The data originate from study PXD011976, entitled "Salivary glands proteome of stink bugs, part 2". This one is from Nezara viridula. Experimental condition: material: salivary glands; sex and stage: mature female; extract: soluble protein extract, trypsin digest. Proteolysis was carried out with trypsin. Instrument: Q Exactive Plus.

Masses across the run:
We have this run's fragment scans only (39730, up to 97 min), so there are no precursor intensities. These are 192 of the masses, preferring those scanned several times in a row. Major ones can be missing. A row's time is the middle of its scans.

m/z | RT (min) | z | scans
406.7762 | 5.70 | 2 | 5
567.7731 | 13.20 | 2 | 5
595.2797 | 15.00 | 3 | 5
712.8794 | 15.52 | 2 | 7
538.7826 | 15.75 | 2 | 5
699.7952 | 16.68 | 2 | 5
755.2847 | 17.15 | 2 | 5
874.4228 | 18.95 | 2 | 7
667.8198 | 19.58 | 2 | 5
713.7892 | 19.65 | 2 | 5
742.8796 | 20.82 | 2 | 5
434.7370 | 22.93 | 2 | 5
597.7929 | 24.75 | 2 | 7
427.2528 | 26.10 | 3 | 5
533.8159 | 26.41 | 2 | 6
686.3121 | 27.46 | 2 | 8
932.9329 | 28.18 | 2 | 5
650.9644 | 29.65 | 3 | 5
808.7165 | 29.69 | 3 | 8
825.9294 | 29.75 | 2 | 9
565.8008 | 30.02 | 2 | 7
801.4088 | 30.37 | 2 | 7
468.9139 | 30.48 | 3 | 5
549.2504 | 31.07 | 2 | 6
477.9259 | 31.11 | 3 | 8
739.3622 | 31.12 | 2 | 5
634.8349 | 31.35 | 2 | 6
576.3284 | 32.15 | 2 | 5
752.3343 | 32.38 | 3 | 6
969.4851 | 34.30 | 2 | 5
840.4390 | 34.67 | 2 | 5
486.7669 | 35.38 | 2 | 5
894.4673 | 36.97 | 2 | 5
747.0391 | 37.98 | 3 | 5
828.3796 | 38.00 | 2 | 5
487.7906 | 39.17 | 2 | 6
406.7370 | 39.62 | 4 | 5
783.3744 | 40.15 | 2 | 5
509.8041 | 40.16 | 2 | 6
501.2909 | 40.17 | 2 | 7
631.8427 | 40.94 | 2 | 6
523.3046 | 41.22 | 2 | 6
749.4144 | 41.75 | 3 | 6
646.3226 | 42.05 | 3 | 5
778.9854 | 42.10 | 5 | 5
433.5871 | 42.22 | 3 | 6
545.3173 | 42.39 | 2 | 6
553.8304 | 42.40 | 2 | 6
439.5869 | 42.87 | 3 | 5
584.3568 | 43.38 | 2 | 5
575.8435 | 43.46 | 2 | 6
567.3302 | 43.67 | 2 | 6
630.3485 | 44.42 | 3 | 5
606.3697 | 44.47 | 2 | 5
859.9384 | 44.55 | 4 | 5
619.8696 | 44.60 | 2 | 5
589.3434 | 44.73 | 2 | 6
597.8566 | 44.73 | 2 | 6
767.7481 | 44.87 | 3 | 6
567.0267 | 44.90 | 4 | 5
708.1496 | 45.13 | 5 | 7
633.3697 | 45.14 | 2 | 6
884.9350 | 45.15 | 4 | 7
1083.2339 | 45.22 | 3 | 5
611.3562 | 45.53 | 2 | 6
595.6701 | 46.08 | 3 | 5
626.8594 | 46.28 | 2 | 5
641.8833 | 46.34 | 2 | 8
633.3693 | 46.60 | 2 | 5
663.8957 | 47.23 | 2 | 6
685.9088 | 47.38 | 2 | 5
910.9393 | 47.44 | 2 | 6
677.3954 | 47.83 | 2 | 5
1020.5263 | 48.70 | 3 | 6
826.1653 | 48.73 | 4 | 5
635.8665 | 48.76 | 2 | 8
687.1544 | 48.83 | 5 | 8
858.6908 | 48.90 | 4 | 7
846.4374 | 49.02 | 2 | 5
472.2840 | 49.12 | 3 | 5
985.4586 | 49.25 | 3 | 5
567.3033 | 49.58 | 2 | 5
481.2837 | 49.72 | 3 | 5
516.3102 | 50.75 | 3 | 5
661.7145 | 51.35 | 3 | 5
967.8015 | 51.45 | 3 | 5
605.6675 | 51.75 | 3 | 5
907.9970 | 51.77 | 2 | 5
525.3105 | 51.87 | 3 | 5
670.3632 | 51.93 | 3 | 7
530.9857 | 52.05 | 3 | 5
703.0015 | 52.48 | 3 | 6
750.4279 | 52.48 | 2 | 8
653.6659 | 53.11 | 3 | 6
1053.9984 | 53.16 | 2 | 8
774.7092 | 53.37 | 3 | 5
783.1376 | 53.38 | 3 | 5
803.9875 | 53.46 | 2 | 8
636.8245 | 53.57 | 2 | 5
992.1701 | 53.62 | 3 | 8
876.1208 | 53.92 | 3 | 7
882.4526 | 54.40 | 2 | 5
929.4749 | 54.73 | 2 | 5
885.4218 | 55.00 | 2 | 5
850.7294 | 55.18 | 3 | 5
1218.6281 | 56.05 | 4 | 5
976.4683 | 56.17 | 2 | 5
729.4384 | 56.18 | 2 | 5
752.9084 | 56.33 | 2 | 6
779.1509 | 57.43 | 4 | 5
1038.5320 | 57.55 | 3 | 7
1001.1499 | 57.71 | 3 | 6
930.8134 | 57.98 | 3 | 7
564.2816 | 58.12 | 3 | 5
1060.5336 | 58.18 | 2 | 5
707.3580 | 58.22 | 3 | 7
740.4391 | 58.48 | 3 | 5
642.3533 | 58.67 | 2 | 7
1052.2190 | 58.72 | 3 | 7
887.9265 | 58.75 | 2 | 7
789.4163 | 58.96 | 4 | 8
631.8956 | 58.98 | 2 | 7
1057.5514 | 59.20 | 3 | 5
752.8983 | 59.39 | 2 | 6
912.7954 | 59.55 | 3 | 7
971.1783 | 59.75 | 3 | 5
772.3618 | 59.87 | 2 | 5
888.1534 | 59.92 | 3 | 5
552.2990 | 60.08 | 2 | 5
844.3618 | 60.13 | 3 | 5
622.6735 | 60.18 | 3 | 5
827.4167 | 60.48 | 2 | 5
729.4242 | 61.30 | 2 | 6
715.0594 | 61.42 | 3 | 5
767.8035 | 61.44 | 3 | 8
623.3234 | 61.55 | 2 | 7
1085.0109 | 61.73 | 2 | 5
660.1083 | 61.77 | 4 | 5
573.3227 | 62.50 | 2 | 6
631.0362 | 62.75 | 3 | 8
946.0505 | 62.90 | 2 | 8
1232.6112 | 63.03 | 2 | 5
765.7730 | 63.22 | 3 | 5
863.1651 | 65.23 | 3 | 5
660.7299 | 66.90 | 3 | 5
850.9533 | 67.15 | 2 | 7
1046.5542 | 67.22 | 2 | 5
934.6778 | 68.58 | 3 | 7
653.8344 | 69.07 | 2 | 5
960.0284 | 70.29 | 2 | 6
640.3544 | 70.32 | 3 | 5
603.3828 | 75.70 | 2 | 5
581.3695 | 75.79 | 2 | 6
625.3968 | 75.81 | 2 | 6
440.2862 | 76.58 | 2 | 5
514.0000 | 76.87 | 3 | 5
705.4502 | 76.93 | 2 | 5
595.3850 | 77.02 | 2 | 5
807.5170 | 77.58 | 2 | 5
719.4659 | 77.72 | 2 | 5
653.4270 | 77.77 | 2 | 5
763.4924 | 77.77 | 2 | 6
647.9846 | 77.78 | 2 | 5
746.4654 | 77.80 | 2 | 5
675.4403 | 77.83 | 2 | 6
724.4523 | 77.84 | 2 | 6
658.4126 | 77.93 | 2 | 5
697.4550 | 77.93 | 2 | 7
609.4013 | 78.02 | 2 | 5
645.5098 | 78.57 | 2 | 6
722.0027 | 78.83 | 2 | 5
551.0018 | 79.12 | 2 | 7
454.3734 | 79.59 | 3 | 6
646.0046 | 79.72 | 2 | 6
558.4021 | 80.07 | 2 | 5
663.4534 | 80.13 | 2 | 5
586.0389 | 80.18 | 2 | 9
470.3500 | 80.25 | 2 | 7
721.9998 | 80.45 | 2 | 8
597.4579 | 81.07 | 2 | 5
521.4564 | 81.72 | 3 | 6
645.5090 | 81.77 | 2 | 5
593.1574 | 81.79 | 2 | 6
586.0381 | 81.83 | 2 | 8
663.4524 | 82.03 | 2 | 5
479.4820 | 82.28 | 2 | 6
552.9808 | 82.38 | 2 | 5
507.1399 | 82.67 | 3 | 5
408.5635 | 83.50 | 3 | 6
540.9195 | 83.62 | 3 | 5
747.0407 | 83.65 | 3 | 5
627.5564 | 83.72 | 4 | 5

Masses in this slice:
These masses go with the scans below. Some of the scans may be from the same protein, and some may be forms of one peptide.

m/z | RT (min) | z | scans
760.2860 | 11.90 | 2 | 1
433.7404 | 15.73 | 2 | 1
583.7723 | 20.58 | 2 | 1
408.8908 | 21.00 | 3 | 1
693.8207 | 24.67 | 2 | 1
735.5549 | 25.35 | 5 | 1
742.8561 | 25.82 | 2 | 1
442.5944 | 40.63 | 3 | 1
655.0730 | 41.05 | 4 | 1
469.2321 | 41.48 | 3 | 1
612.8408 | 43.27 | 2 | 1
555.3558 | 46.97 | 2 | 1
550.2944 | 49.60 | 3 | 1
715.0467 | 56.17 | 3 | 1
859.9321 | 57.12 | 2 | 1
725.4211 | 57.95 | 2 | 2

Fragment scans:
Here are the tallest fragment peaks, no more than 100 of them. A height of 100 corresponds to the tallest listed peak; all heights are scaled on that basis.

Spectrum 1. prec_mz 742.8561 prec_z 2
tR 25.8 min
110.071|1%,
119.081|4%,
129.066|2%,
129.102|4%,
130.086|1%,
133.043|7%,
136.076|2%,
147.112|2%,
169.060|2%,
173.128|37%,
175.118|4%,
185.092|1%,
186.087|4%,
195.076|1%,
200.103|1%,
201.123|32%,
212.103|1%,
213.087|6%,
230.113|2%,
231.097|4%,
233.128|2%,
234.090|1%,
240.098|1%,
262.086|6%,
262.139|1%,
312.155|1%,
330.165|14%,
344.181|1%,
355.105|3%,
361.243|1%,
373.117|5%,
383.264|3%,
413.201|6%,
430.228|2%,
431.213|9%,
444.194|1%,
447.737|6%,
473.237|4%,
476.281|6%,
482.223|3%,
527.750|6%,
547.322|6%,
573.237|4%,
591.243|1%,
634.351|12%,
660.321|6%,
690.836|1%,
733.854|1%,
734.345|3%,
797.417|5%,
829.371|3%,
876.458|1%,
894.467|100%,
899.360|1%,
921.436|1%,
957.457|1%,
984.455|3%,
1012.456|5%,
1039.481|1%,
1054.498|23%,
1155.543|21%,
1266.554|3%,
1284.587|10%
Top hit: SLETC[Carbamidomethyl]PYSASTLR
Estimated confidence: 0.99
Next best: none
Source protein: Dynein heavy chain, cytoplasmic (NEZAVI_LOCUS2277, A0A9P0DZZ6)
Fragment assignments:
175.12  y(1)
476.28  y(4)
547.32  y(5)
634.35  y(6)
797.42  y(7)
894.47  y(8)
447.74  y(8)^2+
1054.50  y(9)
527.75  y(9)^2+
1155.54  y(10)
1284.59  y(11)
201.12  b(2)
330.17  b(3)
431.21  b(4)
591.24  b(5)
876.46  y(8)-H2O
312.16  b(3)-H2O
413.20  b(4)-H2O
573.24  b(5)-H2O
173.13  a(2)
733.85  prec-H2O^2+
734.35  prec-NH3^2+
213.09  int(ET-H2O)
231.10  int(ET)
234.09  int(TC[Carbamidomethyl]-CO)
262.09  int(TC[Carbamidomethyl])
344.18  int(LET)
133.04  C(cam) immonium
136.08  Y immonium

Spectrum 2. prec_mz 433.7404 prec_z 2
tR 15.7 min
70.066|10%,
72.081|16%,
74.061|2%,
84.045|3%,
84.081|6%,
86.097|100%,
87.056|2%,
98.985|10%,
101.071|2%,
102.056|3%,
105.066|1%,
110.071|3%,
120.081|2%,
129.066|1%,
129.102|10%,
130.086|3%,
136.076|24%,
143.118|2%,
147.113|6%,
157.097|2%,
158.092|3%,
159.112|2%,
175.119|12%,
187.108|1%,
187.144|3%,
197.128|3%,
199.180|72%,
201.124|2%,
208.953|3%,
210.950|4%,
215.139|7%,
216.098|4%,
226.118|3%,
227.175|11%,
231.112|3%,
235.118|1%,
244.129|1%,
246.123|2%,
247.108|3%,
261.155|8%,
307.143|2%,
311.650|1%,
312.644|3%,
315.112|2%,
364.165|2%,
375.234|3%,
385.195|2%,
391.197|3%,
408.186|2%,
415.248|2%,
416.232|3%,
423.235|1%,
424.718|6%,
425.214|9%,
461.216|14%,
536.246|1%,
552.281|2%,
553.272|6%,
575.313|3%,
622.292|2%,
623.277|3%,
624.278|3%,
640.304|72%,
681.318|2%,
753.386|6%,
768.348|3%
Top hit: LISQSYR
Estimated confidence: 0.99
Next best: none
Source protein: Dynein heavy chain, cytoplasmic (NEZAVI_LOCUS2277, A0A9P0DZZ6)
Fragment assignments:
175.12  y(1)
425.21  y(3)
553.27  y(4)
640.30  y(5)
753.39  y(6)
227.18  b(2)
158.09  y(1)-NH3
408.19  y(3)-NH3
536.25  y(4)-NH3
622.29  y(5)-H2O
623.28  y(5)-NH3
311.65  y(5)-H2O^2+
199.18  a(2)
201.12  int(IS)
216.10  int(SQ)
84.05  Q-NH3 immonium
86.10  L/I immonium
101.07  Q immonium
136.08  Y immonium

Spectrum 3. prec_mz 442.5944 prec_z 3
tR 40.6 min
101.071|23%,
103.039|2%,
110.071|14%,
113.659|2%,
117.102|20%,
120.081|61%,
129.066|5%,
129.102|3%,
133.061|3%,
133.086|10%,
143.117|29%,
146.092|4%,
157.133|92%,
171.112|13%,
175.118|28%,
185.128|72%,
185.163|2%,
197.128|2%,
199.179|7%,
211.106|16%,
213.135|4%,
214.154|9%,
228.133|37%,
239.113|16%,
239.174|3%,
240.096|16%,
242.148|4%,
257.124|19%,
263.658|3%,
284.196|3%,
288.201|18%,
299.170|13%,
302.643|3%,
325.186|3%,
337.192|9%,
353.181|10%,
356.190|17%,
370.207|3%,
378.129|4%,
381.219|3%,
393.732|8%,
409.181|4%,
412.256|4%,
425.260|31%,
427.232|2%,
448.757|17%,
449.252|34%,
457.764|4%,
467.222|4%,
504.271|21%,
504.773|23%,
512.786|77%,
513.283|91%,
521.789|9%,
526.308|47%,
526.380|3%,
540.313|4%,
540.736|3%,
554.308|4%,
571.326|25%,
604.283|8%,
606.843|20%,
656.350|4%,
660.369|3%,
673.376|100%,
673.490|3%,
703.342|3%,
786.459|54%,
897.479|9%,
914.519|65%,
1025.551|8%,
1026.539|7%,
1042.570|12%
Top hit: LAVQQIFTHLR
Estimated confidence: 0.99
Next best: none
Source protein: Dynein heavy chain, cytoplasmic (NEZAVI_LOCUS2277, A0A9P0DZZ6)
Fragment assignments:
175.12  y(1)
288.20  y(2)
425.26  y(3)
213.14  y(3)^2+
526.31  y(4)
263.66  y(4)^2+
673.38  y(5)
337.19  y(5)^2+
786.46  y(6)
393.73  y(6)^2+
914.52  y(7)
457.76  y(7)^2+
1042.57  y(8)
521.79  y(8)^2+
571.33  y(9)^2+
381.22  y(9)^3+
606.84  y(10)^2+
185.13  b(2)
284.20  b(3)
412.26  b(4)
540.31  b(5)
656.35  y(5)-NH3
448.76  y(7)-H2O^2+
449.25  y(7)-NH3^2+
1025.55  y(8)-NH3
512.79  y(8)-H2O^2+
513.28  y(8)-NH3^2+
157.13  a(2)
143.12  int(AV-CO)
171.11  int(AV)
214.15  int(QI-CO)
228.13  int(VQ)
239.11  int(TH)
242.15  int(QI)
257.12  int(QQ)
299.17  int(AVQ)
356.19  int(VQQ)
370.21  int(QQI)
101.07  Q immonium
110.07  H immonium
120.08  F immonium

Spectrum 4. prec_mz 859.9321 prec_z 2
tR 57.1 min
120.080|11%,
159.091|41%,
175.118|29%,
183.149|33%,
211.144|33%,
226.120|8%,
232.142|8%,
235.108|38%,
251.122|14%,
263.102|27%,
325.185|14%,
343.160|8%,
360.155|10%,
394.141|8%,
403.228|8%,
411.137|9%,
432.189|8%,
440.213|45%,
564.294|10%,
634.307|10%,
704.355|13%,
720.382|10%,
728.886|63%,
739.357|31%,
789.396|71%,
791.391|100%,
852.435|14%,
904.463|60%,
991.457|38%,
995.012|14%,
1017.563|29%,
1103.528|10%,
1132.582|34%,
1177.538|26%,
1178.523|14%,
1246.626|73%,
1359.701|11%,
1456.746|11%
Top hit: DFPINDLLSATELDR
Estimated confidence: 0.99
Next best: none
Source protein: Dynein heavy chain, cytoplasmic (NEZAVI_LOCUS2277, A0A9P0DZZ6)
Fragment assignments:
175.12  y(1)
403.23  y(3)
704.36  y(6)
791.39  y(7)
904.46  y(8)
1017.56  y(9)
1132.58  y(10)
1246.63  y(11)
1359.70  y(12)
1456.75  y(13)
728.89  y(13)^2+
263.10  b(2)
360.16  b(3)
720.38  y(13)-NH3^2+
235.11  a(2)
183.15  int(PI-CO)
211.14  int(PI)
325.19  int(PIN)
343.16  int(IND)
440.21  int(PIND)
120.08  F immonium

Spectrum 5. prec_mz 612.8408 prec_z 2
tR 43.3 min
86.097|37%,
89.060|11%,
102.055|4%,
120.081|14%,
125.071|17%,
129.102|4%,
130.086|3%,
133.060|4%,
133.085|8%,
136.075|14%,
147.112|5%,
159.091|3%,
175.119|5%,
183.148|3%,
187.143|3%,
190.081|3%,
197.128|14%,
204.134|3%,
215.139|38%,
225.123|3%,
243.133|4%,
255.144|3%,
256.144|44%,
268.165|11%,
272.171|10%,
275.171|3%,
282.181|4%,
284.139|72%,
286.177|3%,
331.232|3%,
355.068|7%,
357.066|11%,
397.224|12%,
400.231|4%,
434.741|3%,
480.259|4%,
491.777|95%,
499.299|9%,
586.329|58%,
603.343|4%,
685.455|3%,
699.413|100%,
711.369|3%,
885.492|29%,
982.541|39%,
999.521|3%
Top hit: EIPWLSVQPR
Estimated confidence: 0.99
Next best: none
Source protein: Dynein heavy chain, cytoplasmic (NEZAVI_LOCUS2277, A0A9P0DZZ6)
Fragment assignments:
175.12  y(1)
272.17  y(2)
400.23  y(3)
499.30  y(4)
586.33  y(5)
699.41  y(6)
885.49  y(7)
982.54  y(8)
491.78  y(8)^2+
243.13  b(2)
255.14  y(2)-NH3
434.74  y(7)-NH3^2+
225.12  b(2)-H2O
102.06  a(1)
215.14  a(2)
256.14  int(PW-CO)
284.14  int(PW)
397.22  int(IPW)
86.10  L/I immonium
159.09  W immonium

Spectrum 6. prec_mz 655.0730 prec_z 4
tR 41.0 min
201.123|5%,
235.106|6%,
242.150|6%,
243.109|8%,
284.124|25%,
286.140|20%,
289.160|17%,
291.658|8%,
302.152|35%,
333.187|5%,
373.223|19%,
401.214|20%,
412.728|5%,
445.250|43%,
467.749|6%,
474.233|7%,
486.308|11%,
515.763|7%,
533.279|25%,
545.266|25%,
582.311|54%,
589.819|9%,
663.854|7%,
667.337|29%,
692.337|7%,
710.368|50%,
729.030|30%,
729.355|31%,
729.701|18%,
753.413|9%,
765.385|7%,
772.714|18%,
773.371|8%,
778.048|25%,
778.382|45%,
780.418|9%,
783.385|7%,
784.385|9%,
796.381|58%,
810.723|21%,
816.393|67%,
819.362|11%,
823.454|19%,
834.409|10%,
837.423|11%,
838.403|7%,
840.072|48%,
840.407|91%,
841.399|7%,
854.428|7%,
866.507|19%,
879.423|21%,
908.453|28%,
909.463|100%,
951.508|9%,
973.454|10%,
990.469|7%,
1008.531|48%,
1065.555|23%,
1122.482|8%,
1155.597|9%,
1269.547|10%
Top hit: VADFGDRVEDSTFLNQLQHGVNR
Estimated confidence: 0.99
Next best: none
Source protein: Dynein heavy chain, cytoplasmic (NEZAVI_LOCUS2277, A0A9P0DZZ6)
Fragment assignments:
289.16  y(2)
445.25  y(4)
582.31  y(5)
291.66  y(5)^2+
710.37  y(6)
823.45  y(7)
951.51  y(8)
1065.56  y(9)
533.28  y(9)^2+
589.82  y(10)^2+
879.42  y(15)^2+
729.03  y(19)^3+
778.05  y(20)^3+
816.39  y(21)^3+
840.07  y(22)^3+
286.14  b(3)
467.75  y(8)-NH3^2+
778.38  y(20)^3+ isotope
840.41  y(22)^3+ isotope
Further peaks fit a co-eluting peptide: GPFVLEVETYR [z=2] - b(3) 302.15, b(4) 401.21, y(5) 667.34, y(6) 796.38, y(7) 909.46, y(8) 1008.53, y(9) 1155.60

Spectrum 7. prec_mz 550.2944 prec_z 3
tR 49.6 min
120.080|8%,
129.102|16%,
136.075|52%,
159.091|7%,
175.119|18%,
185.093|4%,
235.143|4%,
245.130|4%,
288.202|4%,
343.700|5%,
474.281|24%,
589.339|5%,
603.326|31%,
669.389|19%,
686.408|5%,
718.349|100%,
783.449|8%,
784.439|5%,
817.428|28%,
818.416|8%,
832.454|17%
Top hit: IKDVVNYVDEWLR
Estimated confidence: 0.98
Next best: none
Source protein: Dynein heavy chain, cytoplasmic (NEZAVI_LOCUS2277, A0A9P0DZZ6)
Fragment assignments:
175.12  y(1)
288.20  y(2)
474.28  y(3)
603.33  y(4)
718.35  y(5)
817.43  y(6)
669.39  b(6)
832.45  b(7)
136.08  Y immonium
159.09  W immonium

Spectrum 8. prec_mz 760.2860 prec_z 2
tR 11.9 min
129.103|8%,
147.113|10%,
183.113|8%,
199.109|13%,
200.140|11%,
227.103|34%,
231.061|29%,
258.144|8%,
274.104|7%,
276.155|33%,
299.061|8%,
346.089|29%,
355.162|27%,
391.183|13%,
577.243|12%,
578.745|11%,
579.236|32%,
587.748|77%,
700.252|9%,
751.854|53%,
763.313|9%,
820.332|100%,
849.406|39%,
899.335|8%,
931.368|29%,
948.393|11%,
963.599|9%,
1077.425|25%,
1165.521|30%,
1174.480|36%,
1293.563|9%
Top hit: DDDPEQGGEGEDEK
Estimated confidence: 0.99
Next best: none
Source protein: Dynein heavy chain, cytoplasmic (NEZAVI_LOCUS2277, A0A9P0DZZ6)
Fragment assignments:
147.11  y(1)
276.16  y(2)
391.18  y(3)
577.24  y(5)
763.31  y(7)
820.33  y(8)
948.39  y(9)
1077.43  y(10)
1174.48  y(11)
587.75  y(11)^2+
231.06  b(2)
346.09  b(3)
129.10  y(1)-H2O
258.14  y(2)-H2O
931.37  y(9)-NH3
578.75  y(11)-H2O^2+
579.24  y(11)-NH3^2+
199.11  int(PE-CO)
227.10  int(PE)
355.16  int(PEQ)

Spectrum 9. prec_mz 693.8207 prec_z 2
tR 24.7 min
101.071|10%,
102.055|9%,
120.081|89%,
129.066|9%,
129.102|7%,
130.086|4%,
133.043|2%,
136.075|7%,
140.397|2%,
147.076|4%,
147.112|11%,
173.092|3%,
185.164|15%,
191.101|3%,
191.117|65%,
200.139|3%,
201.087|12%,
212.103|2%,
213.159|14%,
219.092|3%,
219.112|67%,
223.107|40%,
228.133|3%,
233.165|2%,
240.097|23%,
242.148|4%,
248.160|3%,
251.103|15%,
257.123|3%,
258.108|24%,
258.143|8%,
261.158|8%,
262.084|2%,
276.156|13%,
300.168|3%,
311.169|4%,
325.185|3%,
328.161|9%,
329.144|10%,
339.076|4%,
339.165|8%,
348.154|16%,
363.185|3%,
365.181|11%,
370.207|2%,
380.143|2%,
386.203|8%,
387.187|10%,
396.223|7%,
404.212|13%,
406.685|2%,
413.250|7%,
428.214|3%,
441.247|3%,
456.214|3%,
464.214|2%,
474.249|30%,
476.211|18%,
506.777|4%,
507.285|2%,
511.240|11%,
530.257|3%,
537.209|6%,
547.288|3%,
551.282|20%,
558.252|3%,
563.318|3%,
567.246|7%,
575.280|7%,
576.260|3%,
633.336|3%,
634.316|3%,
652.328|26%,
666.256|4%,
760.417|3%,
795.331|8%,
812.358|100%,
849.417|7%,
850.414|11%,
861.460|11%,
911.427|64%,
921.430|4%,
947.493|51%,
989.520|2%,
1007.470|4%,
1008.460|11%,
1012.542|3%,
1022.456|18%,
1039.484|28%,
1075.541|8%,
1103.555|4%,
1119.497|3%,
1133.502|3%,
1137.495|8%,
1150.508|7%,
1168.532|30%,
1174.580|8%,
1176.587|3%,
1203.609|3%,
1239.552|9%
Top hit: FAEQVC[Carbamidomethyl]TFQEK
Estimated confidence: 0.99
Next best: none
Source protein: Dynein heavy chain, cytoplasmic (NEZAVI_LOCUS2277, A0A9P0DZZ6)
Fragment assignments:
147.11  y(1)
276.16  y(2)
404.21  y(3)
551.28  y(4)
652.33  y(5)
812.36  y(6)
406.69  y(6)^2+
911.43  y(7)
456.21  y(7)^2+
1039.48  y(8)
1168.53  y(9)
1239.55  y(10)
219.11  b(2)
348.15  b(3)
476.21  b(4)
575.28  b(5)
129.10  y(1)-H2O
130.09  y(1)-NH3
258.14  y(2)-H2O
386.20  y(3)-H2O
387.19  y(3)-NH3
634.32  y(5)-H2O
795.33  y(6)-NH3
1022.46  y(8)-NH3
511.24  y(8)-H2O^2+
1150.51  y(9)-H2O
576.26  y(9)-NH3^2+
558.25  b(5)-NH3
191.12  a(2)
547.29  a(5)
173.09  int(AE-CO)
200.14  int(QV-CO)
201.09  int(AE)
228.13  int(QV)
240.10  int(EQ-H2O)
258.11  int(EQ)
262.08  int(C[Carbamidomethyl]T)
329.14  int(AEQ)
428.21  int(AEQV)
537.21  int(C[Carbamidomethyl]TFQ)
101.07  Q immonium
102.06  E immonium
120.08  F immonium
133.04  C(cam) immonium

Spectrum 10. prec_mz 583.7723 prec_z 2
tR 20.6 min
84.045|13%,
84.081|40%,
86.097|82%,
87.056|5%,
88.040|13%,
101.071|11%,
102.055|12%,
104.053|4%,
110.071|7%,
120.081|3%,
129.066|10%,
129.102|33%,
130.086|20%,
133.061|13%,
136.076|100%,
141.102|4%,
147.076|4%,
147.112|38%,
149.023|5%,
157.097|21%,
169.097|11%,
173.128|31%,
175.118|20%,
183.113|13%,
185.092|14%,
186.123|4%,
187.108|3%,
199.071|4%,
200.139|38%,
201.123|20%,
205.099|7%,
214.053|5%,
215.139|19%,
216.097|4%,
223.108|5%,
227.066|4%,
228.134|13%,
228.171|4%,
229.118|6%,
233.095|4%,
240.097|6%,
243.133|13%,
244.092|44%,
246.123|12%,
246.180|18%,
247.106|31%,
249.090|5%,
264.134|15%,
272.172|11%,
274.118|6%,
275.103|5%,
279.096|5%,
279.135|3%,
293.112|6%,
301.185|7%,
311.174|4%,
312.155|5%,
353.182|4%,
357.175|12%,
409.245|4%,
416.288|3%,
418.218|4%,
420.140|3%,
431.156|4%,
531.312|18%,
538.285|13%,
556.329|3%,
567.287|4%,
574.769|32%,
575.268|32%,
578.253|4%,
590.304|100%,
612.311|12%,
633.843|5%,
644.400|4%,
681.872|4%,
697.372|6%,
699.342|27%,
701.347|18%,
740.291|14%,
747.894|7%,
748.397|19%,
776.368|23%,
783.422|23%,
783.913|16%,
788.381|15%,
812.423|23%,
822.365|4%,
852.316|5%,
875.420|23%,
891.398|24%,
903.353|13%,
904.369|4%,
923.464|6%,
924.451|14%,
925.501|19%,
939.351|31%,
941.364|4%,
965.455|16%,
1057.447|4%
Top hit: QYSSYEYVK
Estimated confidence: 0.99
Next best: none
Source protein: Dynein heavy chain, cytoplasmic (NEZAVI_LOCUS2277, A0A9P0DZZ6)
Fragment assignments:
147.11  y(1)
246.18  y(2)
409.25  y(3)
538.29  y(4)
701.35  y(5)
788.38  y(6)
875.42  y(7)
129.10  y(1)-H2O
130.09  y(1)-NH3
228.17  y(2)-H2O
274.12  b(2)-H2O
275.10  b(2)-NH3
740.29  b(6)-H2O
903.35  b(7)-H2O
101.07  a(1)
264.13  a(2)
574.77  prec-H2O^2+
84.05  E-H2O immonium
84.08  K-NH3 immonium
102.06  E immonium
136.08  Y immonium
575.27  prec-H2O^2+ isotope

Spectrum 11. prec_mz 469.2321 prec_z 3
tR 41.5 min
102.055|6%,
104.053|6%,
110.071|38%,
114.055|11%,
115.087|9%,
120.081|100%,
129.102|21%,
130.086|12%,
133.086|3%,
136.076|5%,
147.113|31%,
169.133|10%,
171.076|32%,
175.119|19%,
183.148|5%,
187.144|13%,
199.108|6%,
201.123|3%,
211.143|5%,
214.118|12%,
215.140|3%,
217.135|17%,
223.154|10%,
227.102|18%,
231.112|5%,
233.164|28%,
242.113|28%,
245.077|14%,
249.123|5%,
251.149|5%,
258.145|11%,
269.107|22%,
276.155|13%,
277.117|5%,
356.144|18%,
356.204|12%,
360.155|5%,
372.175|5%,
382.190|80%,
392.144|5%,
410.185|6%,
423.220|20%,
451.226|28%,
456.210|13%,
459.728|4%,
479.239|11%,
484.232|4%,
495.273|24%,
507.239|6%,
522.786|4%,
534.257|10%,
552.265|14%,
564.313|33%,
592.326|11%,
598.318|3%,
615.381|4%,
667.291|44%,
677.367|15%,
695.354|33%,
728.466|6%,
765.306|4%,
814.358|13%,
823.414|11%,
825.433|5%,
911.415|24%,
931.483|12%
Top hit: LMHIPFDEFEK
Estimated confidence: 0.99
Next best: none
Source protein: Dynein heavy chain, cytoplasmic (NEZAVI_LOCUS2277, A0A9P0DZZ6)
Fragment assignments:
147.11  y(1)
276.16  y(2)
423.22  y(3)
552.27  y(4)
667.29  y(5)
814.36  y(6)
911.42  y(7)
456.21  y(7)^2+
382.19  b(3)
495.27  b(4)
592.33  b(5)
129.10  y(1)-H2O
130.09  y(1)-NH3
258.15  y(2)-H2O
534.26  y(4)-H2O
217.14  a(2)
183.15  int(IP-CO)
211.14  int(IP)
223.15  int(HI-CO)
245.08  int(DE)
249.12  int(EF-CO)
251.15  int(HI)
269.11  int(MH)
277.12  int(EF)
360.16  int(PFD)
392.14  int(FDE)
479.24  int(MHIP)
765.31  int(PFDEFE)
102.06  E immonium
104.05  M immonium
110.07  H immonium
120.08  F immonium

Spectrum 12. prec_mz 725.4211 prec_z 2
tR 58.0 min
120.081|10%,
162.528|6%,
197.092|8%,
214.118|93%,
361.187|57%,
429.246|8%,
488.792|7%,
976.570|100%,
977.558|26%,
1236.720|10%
Top hit: VNFLPEIITLYK
Estimated confidence: 0.90
Next best: none
Source protein: Dynein heavy chain, cytoplasmic (NEZAVI_LOCUS2277, A0A9P0DZZ6)
Fragment assignments:
976.57  y(8)
488.79  y(8)^2+
1236.72  y(10)
214.12  b(2)
361.19  b(3)
197.09  b(2)-NH3
120.08  F immonium

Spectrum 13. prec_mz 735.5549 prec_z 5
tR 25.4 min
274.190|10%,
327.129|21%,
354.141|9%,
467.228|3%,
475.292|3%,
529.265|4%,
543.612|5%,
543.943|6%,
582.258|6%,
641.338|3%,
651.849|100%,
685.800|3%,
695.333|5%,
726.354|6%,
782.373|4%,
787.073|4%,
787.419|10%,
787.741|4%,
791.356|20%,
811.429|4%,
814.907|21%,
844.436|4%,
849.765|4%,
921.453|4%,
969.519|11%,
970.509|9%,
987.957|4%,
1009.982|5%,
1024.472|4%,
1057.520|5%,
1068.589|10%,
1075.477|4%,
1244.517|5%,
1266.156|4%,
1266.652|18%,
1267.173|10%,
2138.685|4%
Top hit: SHELDLSMDTDAPARPTHAPGGDPHVQTVTHEVR
Estimated confidence: 0.90
Next best: none
Source protein: Dynein heavy chain, cytoplasmic (NEZAVI_LOCUS2277, A0A9P0DZZ6)
Fragment assignments:
274.19  y(2)
641.34  y(5)
969.52  y(8)
1068.59  y(9)
651.85  y(11)^2+
814.91  y(15)^2+
543.61  y(15)^3+
787.07  y(22)^3+
354.14  b(3)
467.23  b(4)
582.26  b(5)
695.33  b(6)
782.37  b(7)
1244.52  b(11)
987.96  b(18)^2+
791.36  b(23)^3+
327.13  int(PGGD)
543.94  y(15)^3+ isotope

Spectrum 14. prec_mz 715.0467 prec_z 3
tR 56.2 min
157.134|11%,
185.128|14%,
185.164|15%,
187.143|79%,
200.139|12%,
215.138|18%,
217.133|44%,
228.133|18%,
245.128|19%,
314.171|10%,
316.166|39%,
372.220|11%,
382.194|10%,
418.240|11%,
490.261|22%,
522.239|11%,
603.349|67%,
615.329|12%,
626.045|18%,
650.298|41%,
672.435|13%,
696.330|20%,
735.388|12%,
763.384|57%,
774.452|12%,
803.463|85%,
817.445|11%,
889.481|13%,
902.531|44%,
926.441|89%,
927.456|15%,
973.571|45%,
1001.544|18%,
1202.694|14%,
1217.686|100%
Top hit: AHQANQLYPFAVSLIESVR
Estimated confidence: 0.99
Next best: none
Source protein: Dynein heavy chain, cytoplasmic (NEZAVI_LOCUS2277, A0A9P0DZZ6)
Fragment assignments:
490.26  y(4)
603.35  y(5)
803.46  y(7)
902.53  y(8)
973.57  y(9)
1217.69  y(11)
522.24  b(5)
650.30  b(6)
763.38  b(7)
382.19  b(7)^2+
926.44  b(8)
735.39  a(7)
217.13  int(PF-CO)
245.13  int(PF)
316.17  int(PFA)

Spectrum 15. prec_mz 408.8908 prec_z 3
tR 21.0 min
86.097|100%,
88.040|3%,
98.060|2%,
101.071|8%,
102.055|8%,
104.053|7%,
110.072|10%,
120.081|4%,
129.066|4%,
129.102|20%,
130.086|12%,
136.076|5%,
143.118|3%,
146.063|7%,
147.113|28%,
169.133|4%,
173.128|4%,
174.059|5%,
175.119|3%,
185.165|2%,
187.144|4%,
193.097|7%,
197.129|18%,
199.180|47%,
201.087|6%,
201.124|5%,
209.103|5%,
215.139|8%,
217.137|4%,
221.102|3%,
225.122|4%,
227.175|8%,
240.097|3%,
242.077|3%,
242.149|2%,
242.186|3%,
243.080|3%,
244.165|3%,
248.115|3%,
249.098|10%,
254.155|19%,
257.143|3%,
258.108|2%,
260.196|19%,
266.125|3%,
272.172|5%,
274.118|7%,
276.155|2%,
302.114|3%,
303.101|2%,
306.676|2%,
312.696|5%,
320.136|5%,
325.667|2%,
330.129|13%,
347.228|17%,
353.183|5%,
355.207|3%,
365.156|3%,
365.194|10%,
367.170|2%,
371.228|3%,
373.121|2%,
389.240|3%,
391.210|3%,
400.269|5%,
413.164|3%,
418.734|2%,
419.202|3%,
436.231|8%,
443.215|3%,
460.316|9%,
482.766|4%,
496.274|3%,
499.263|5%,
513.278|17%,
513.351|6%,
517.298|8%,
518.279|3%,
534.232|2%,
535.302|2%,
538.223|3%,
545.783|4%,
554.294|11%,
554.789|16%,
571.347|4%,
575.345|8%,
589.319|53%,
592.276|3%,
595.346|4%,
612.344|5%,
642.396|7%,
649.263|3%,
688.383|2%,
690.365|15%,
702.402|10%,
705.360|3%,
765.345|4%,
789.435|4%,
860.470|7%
Top hit: VQHAVDDLSLK
Estimated confidence: 0.99
Next best: none
Source protein: Dynein heavy chain, cytoplasmic (NEZAVI_LOCUS2277, A0A9P0DZZ6)
Fragment assignments:
147.11  y(1)
260.20  y(2)
347.23  y(3)
460.32  y(4)
575.35  y(5)
690.37  y(6)
789.44  y(7)
860.47  y(8)
499.26  y(9)^2+
365.19  b(3)
436.23  b(4)
535.30  b(5)
325.67  b(6)^2+
765.35  b(7)
129.10  y(1)-H2O
130.09  y(1)-NH3
242.19  y(2)-H2O
554.29  y(10)-H2O^2+
554.79  y(10)-NH3^2+
419.20  b(4)-NH3
518.28  b(5)-NH3
330.13  int(VDD)
443.22  int(VDDL)
86.10  L/I immonium
88.04  D immonium
101.07  Q immonium
110.07  H immonium

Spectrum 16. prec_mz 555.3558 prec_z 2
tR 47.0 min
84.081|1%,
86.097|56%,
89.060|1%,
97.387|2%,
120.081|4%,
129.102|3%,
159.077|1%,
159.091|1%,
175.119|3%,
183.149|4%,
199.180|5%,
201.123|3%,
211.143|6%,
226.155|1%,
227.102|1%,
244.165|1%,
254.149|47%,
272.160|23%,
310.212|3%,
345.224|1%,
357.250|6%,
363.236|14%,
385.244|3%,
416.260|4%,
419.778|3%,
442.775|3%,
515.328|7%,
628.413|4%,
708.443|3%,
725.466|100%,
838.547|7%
Top hit: ASIIPLVAGLR
Estimated confidence: 0.99
Next best: none
Source protein: Dynein heavy chain, cytoplasmic (NEZAVI_LOCUS2277, A0A9P0DZZ6)
Fragment assignments:
175.12  y(1)
345.22  y(3)
416.26  y(4)
515.33  y(5)
628.41  y(6)
725.47  y(7)
363.24  y(7)^2+
838.55  y(8)
419.78  y(8)^2+
159.08  b(2)
272.16  b(3)
385.24  b(4)
708.44  y(7)-NH3
254.15  b(3)-H2O
244.17  a(3)
357.25  a(4)
183.15  int(IP-CO)
201.12  int(SI)
211.14  int(IP)
310.21  int(PLV)
86.10  L/I immonium

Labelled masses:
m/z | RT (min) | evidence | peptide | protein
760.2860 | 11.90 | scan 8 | DDDPEQGGEGEDEK | Dynein heavy chain, cytoplasmic (A0A9P0DZZ6)
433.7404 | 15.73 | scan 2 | LISQSYR | Dynein heavy chain, cytoplasmic (A0A9P0DZZ6)
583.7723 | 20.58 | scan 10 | QYSSYEYVK | Dynein heavy chain, cytoplasmic (A0A9P0DZZ6)
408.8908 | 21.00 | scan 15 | VQHAVDDLSLK | Dynein heavy chain, cytoplasmic (A0A9P0DZZ6)
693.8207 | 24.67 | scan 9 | FAEQVC[Carbamidomethyl]TFQEK | Dynein heavy chain, cytoplasmic (A0A9P0DZZ6)
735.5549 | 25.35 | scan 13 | SHELDLSMDTDAPARPTHAPGGDPHVQTVTHEVR | Dynein heavy chain, cytoplasmic (A0A9P0DZZ6)
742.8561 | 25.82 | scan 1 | SLETC[Carbamidomethyl]PYSASTLR | Dynein heavy chain, cytoplasmic (A0A9P0DZZ6)
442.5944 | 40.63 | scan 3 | LAVQQIFTHLR | Dynein heavy chain, cytoplasmic (A0A9P0DZZ6)
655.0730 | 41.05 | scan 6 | VADFGDRVEDSTFLNQLQHGVNR | Dynein heavy chain, cytoplasmic (A0A9P0DZZ6)
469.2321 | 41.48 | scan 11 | LMHIPFDEFEK | Dynein heavy chain, cytoplasmic (A0A9P0DZZ6)
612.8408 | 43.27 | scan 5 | EIPWLSVQPR | Dynein heavy chain, cytoplasmic (A0A9P0DZZ6)
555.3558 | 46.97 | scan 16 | ASIIPLVAGLR | Dynein heavy chain, cytoplasmic (A0A9P0DZZ6)
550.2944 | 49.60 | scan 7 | IKDVVNYVDEWLR | Dynein heavy chain, cytoplasmic (A0A9P0DZZ6)
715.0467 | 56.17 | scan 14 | AHQANQLYPFAVSLIESVR | Dynein heavy chain, cytoplasmic (A0A9P0DZZ6)
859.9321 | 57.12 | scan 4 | DFPINDLLSATELDR | Dynein heavy chain, cytoplasmic (A0A9P0DZZ6)
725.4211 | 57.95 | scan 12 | VNFLPEIITLYK | Dynein heavy chain, cytoplasmic (A0A9P0DZZ6)

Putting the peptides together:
- Scans 1, 2, 3, 4, 5, 6, 7, 8, 9, 10, 11, 12, 13, 14, 15 and 16: 16 peptides of Dynein heavy chain, cytoplasmic (NEZAVI_LOCUS2277, A0A9P0DZZ6). These scans cover residues 81-94, 228-250, 337-351, 354-364, 400-410, 729-740, 760-778, 805-815, 842-852, 869-881, 887-897, 936-969, 1017-1023, 1047-1059, 1351-1360 and 1382-1390 of its 4658 residues.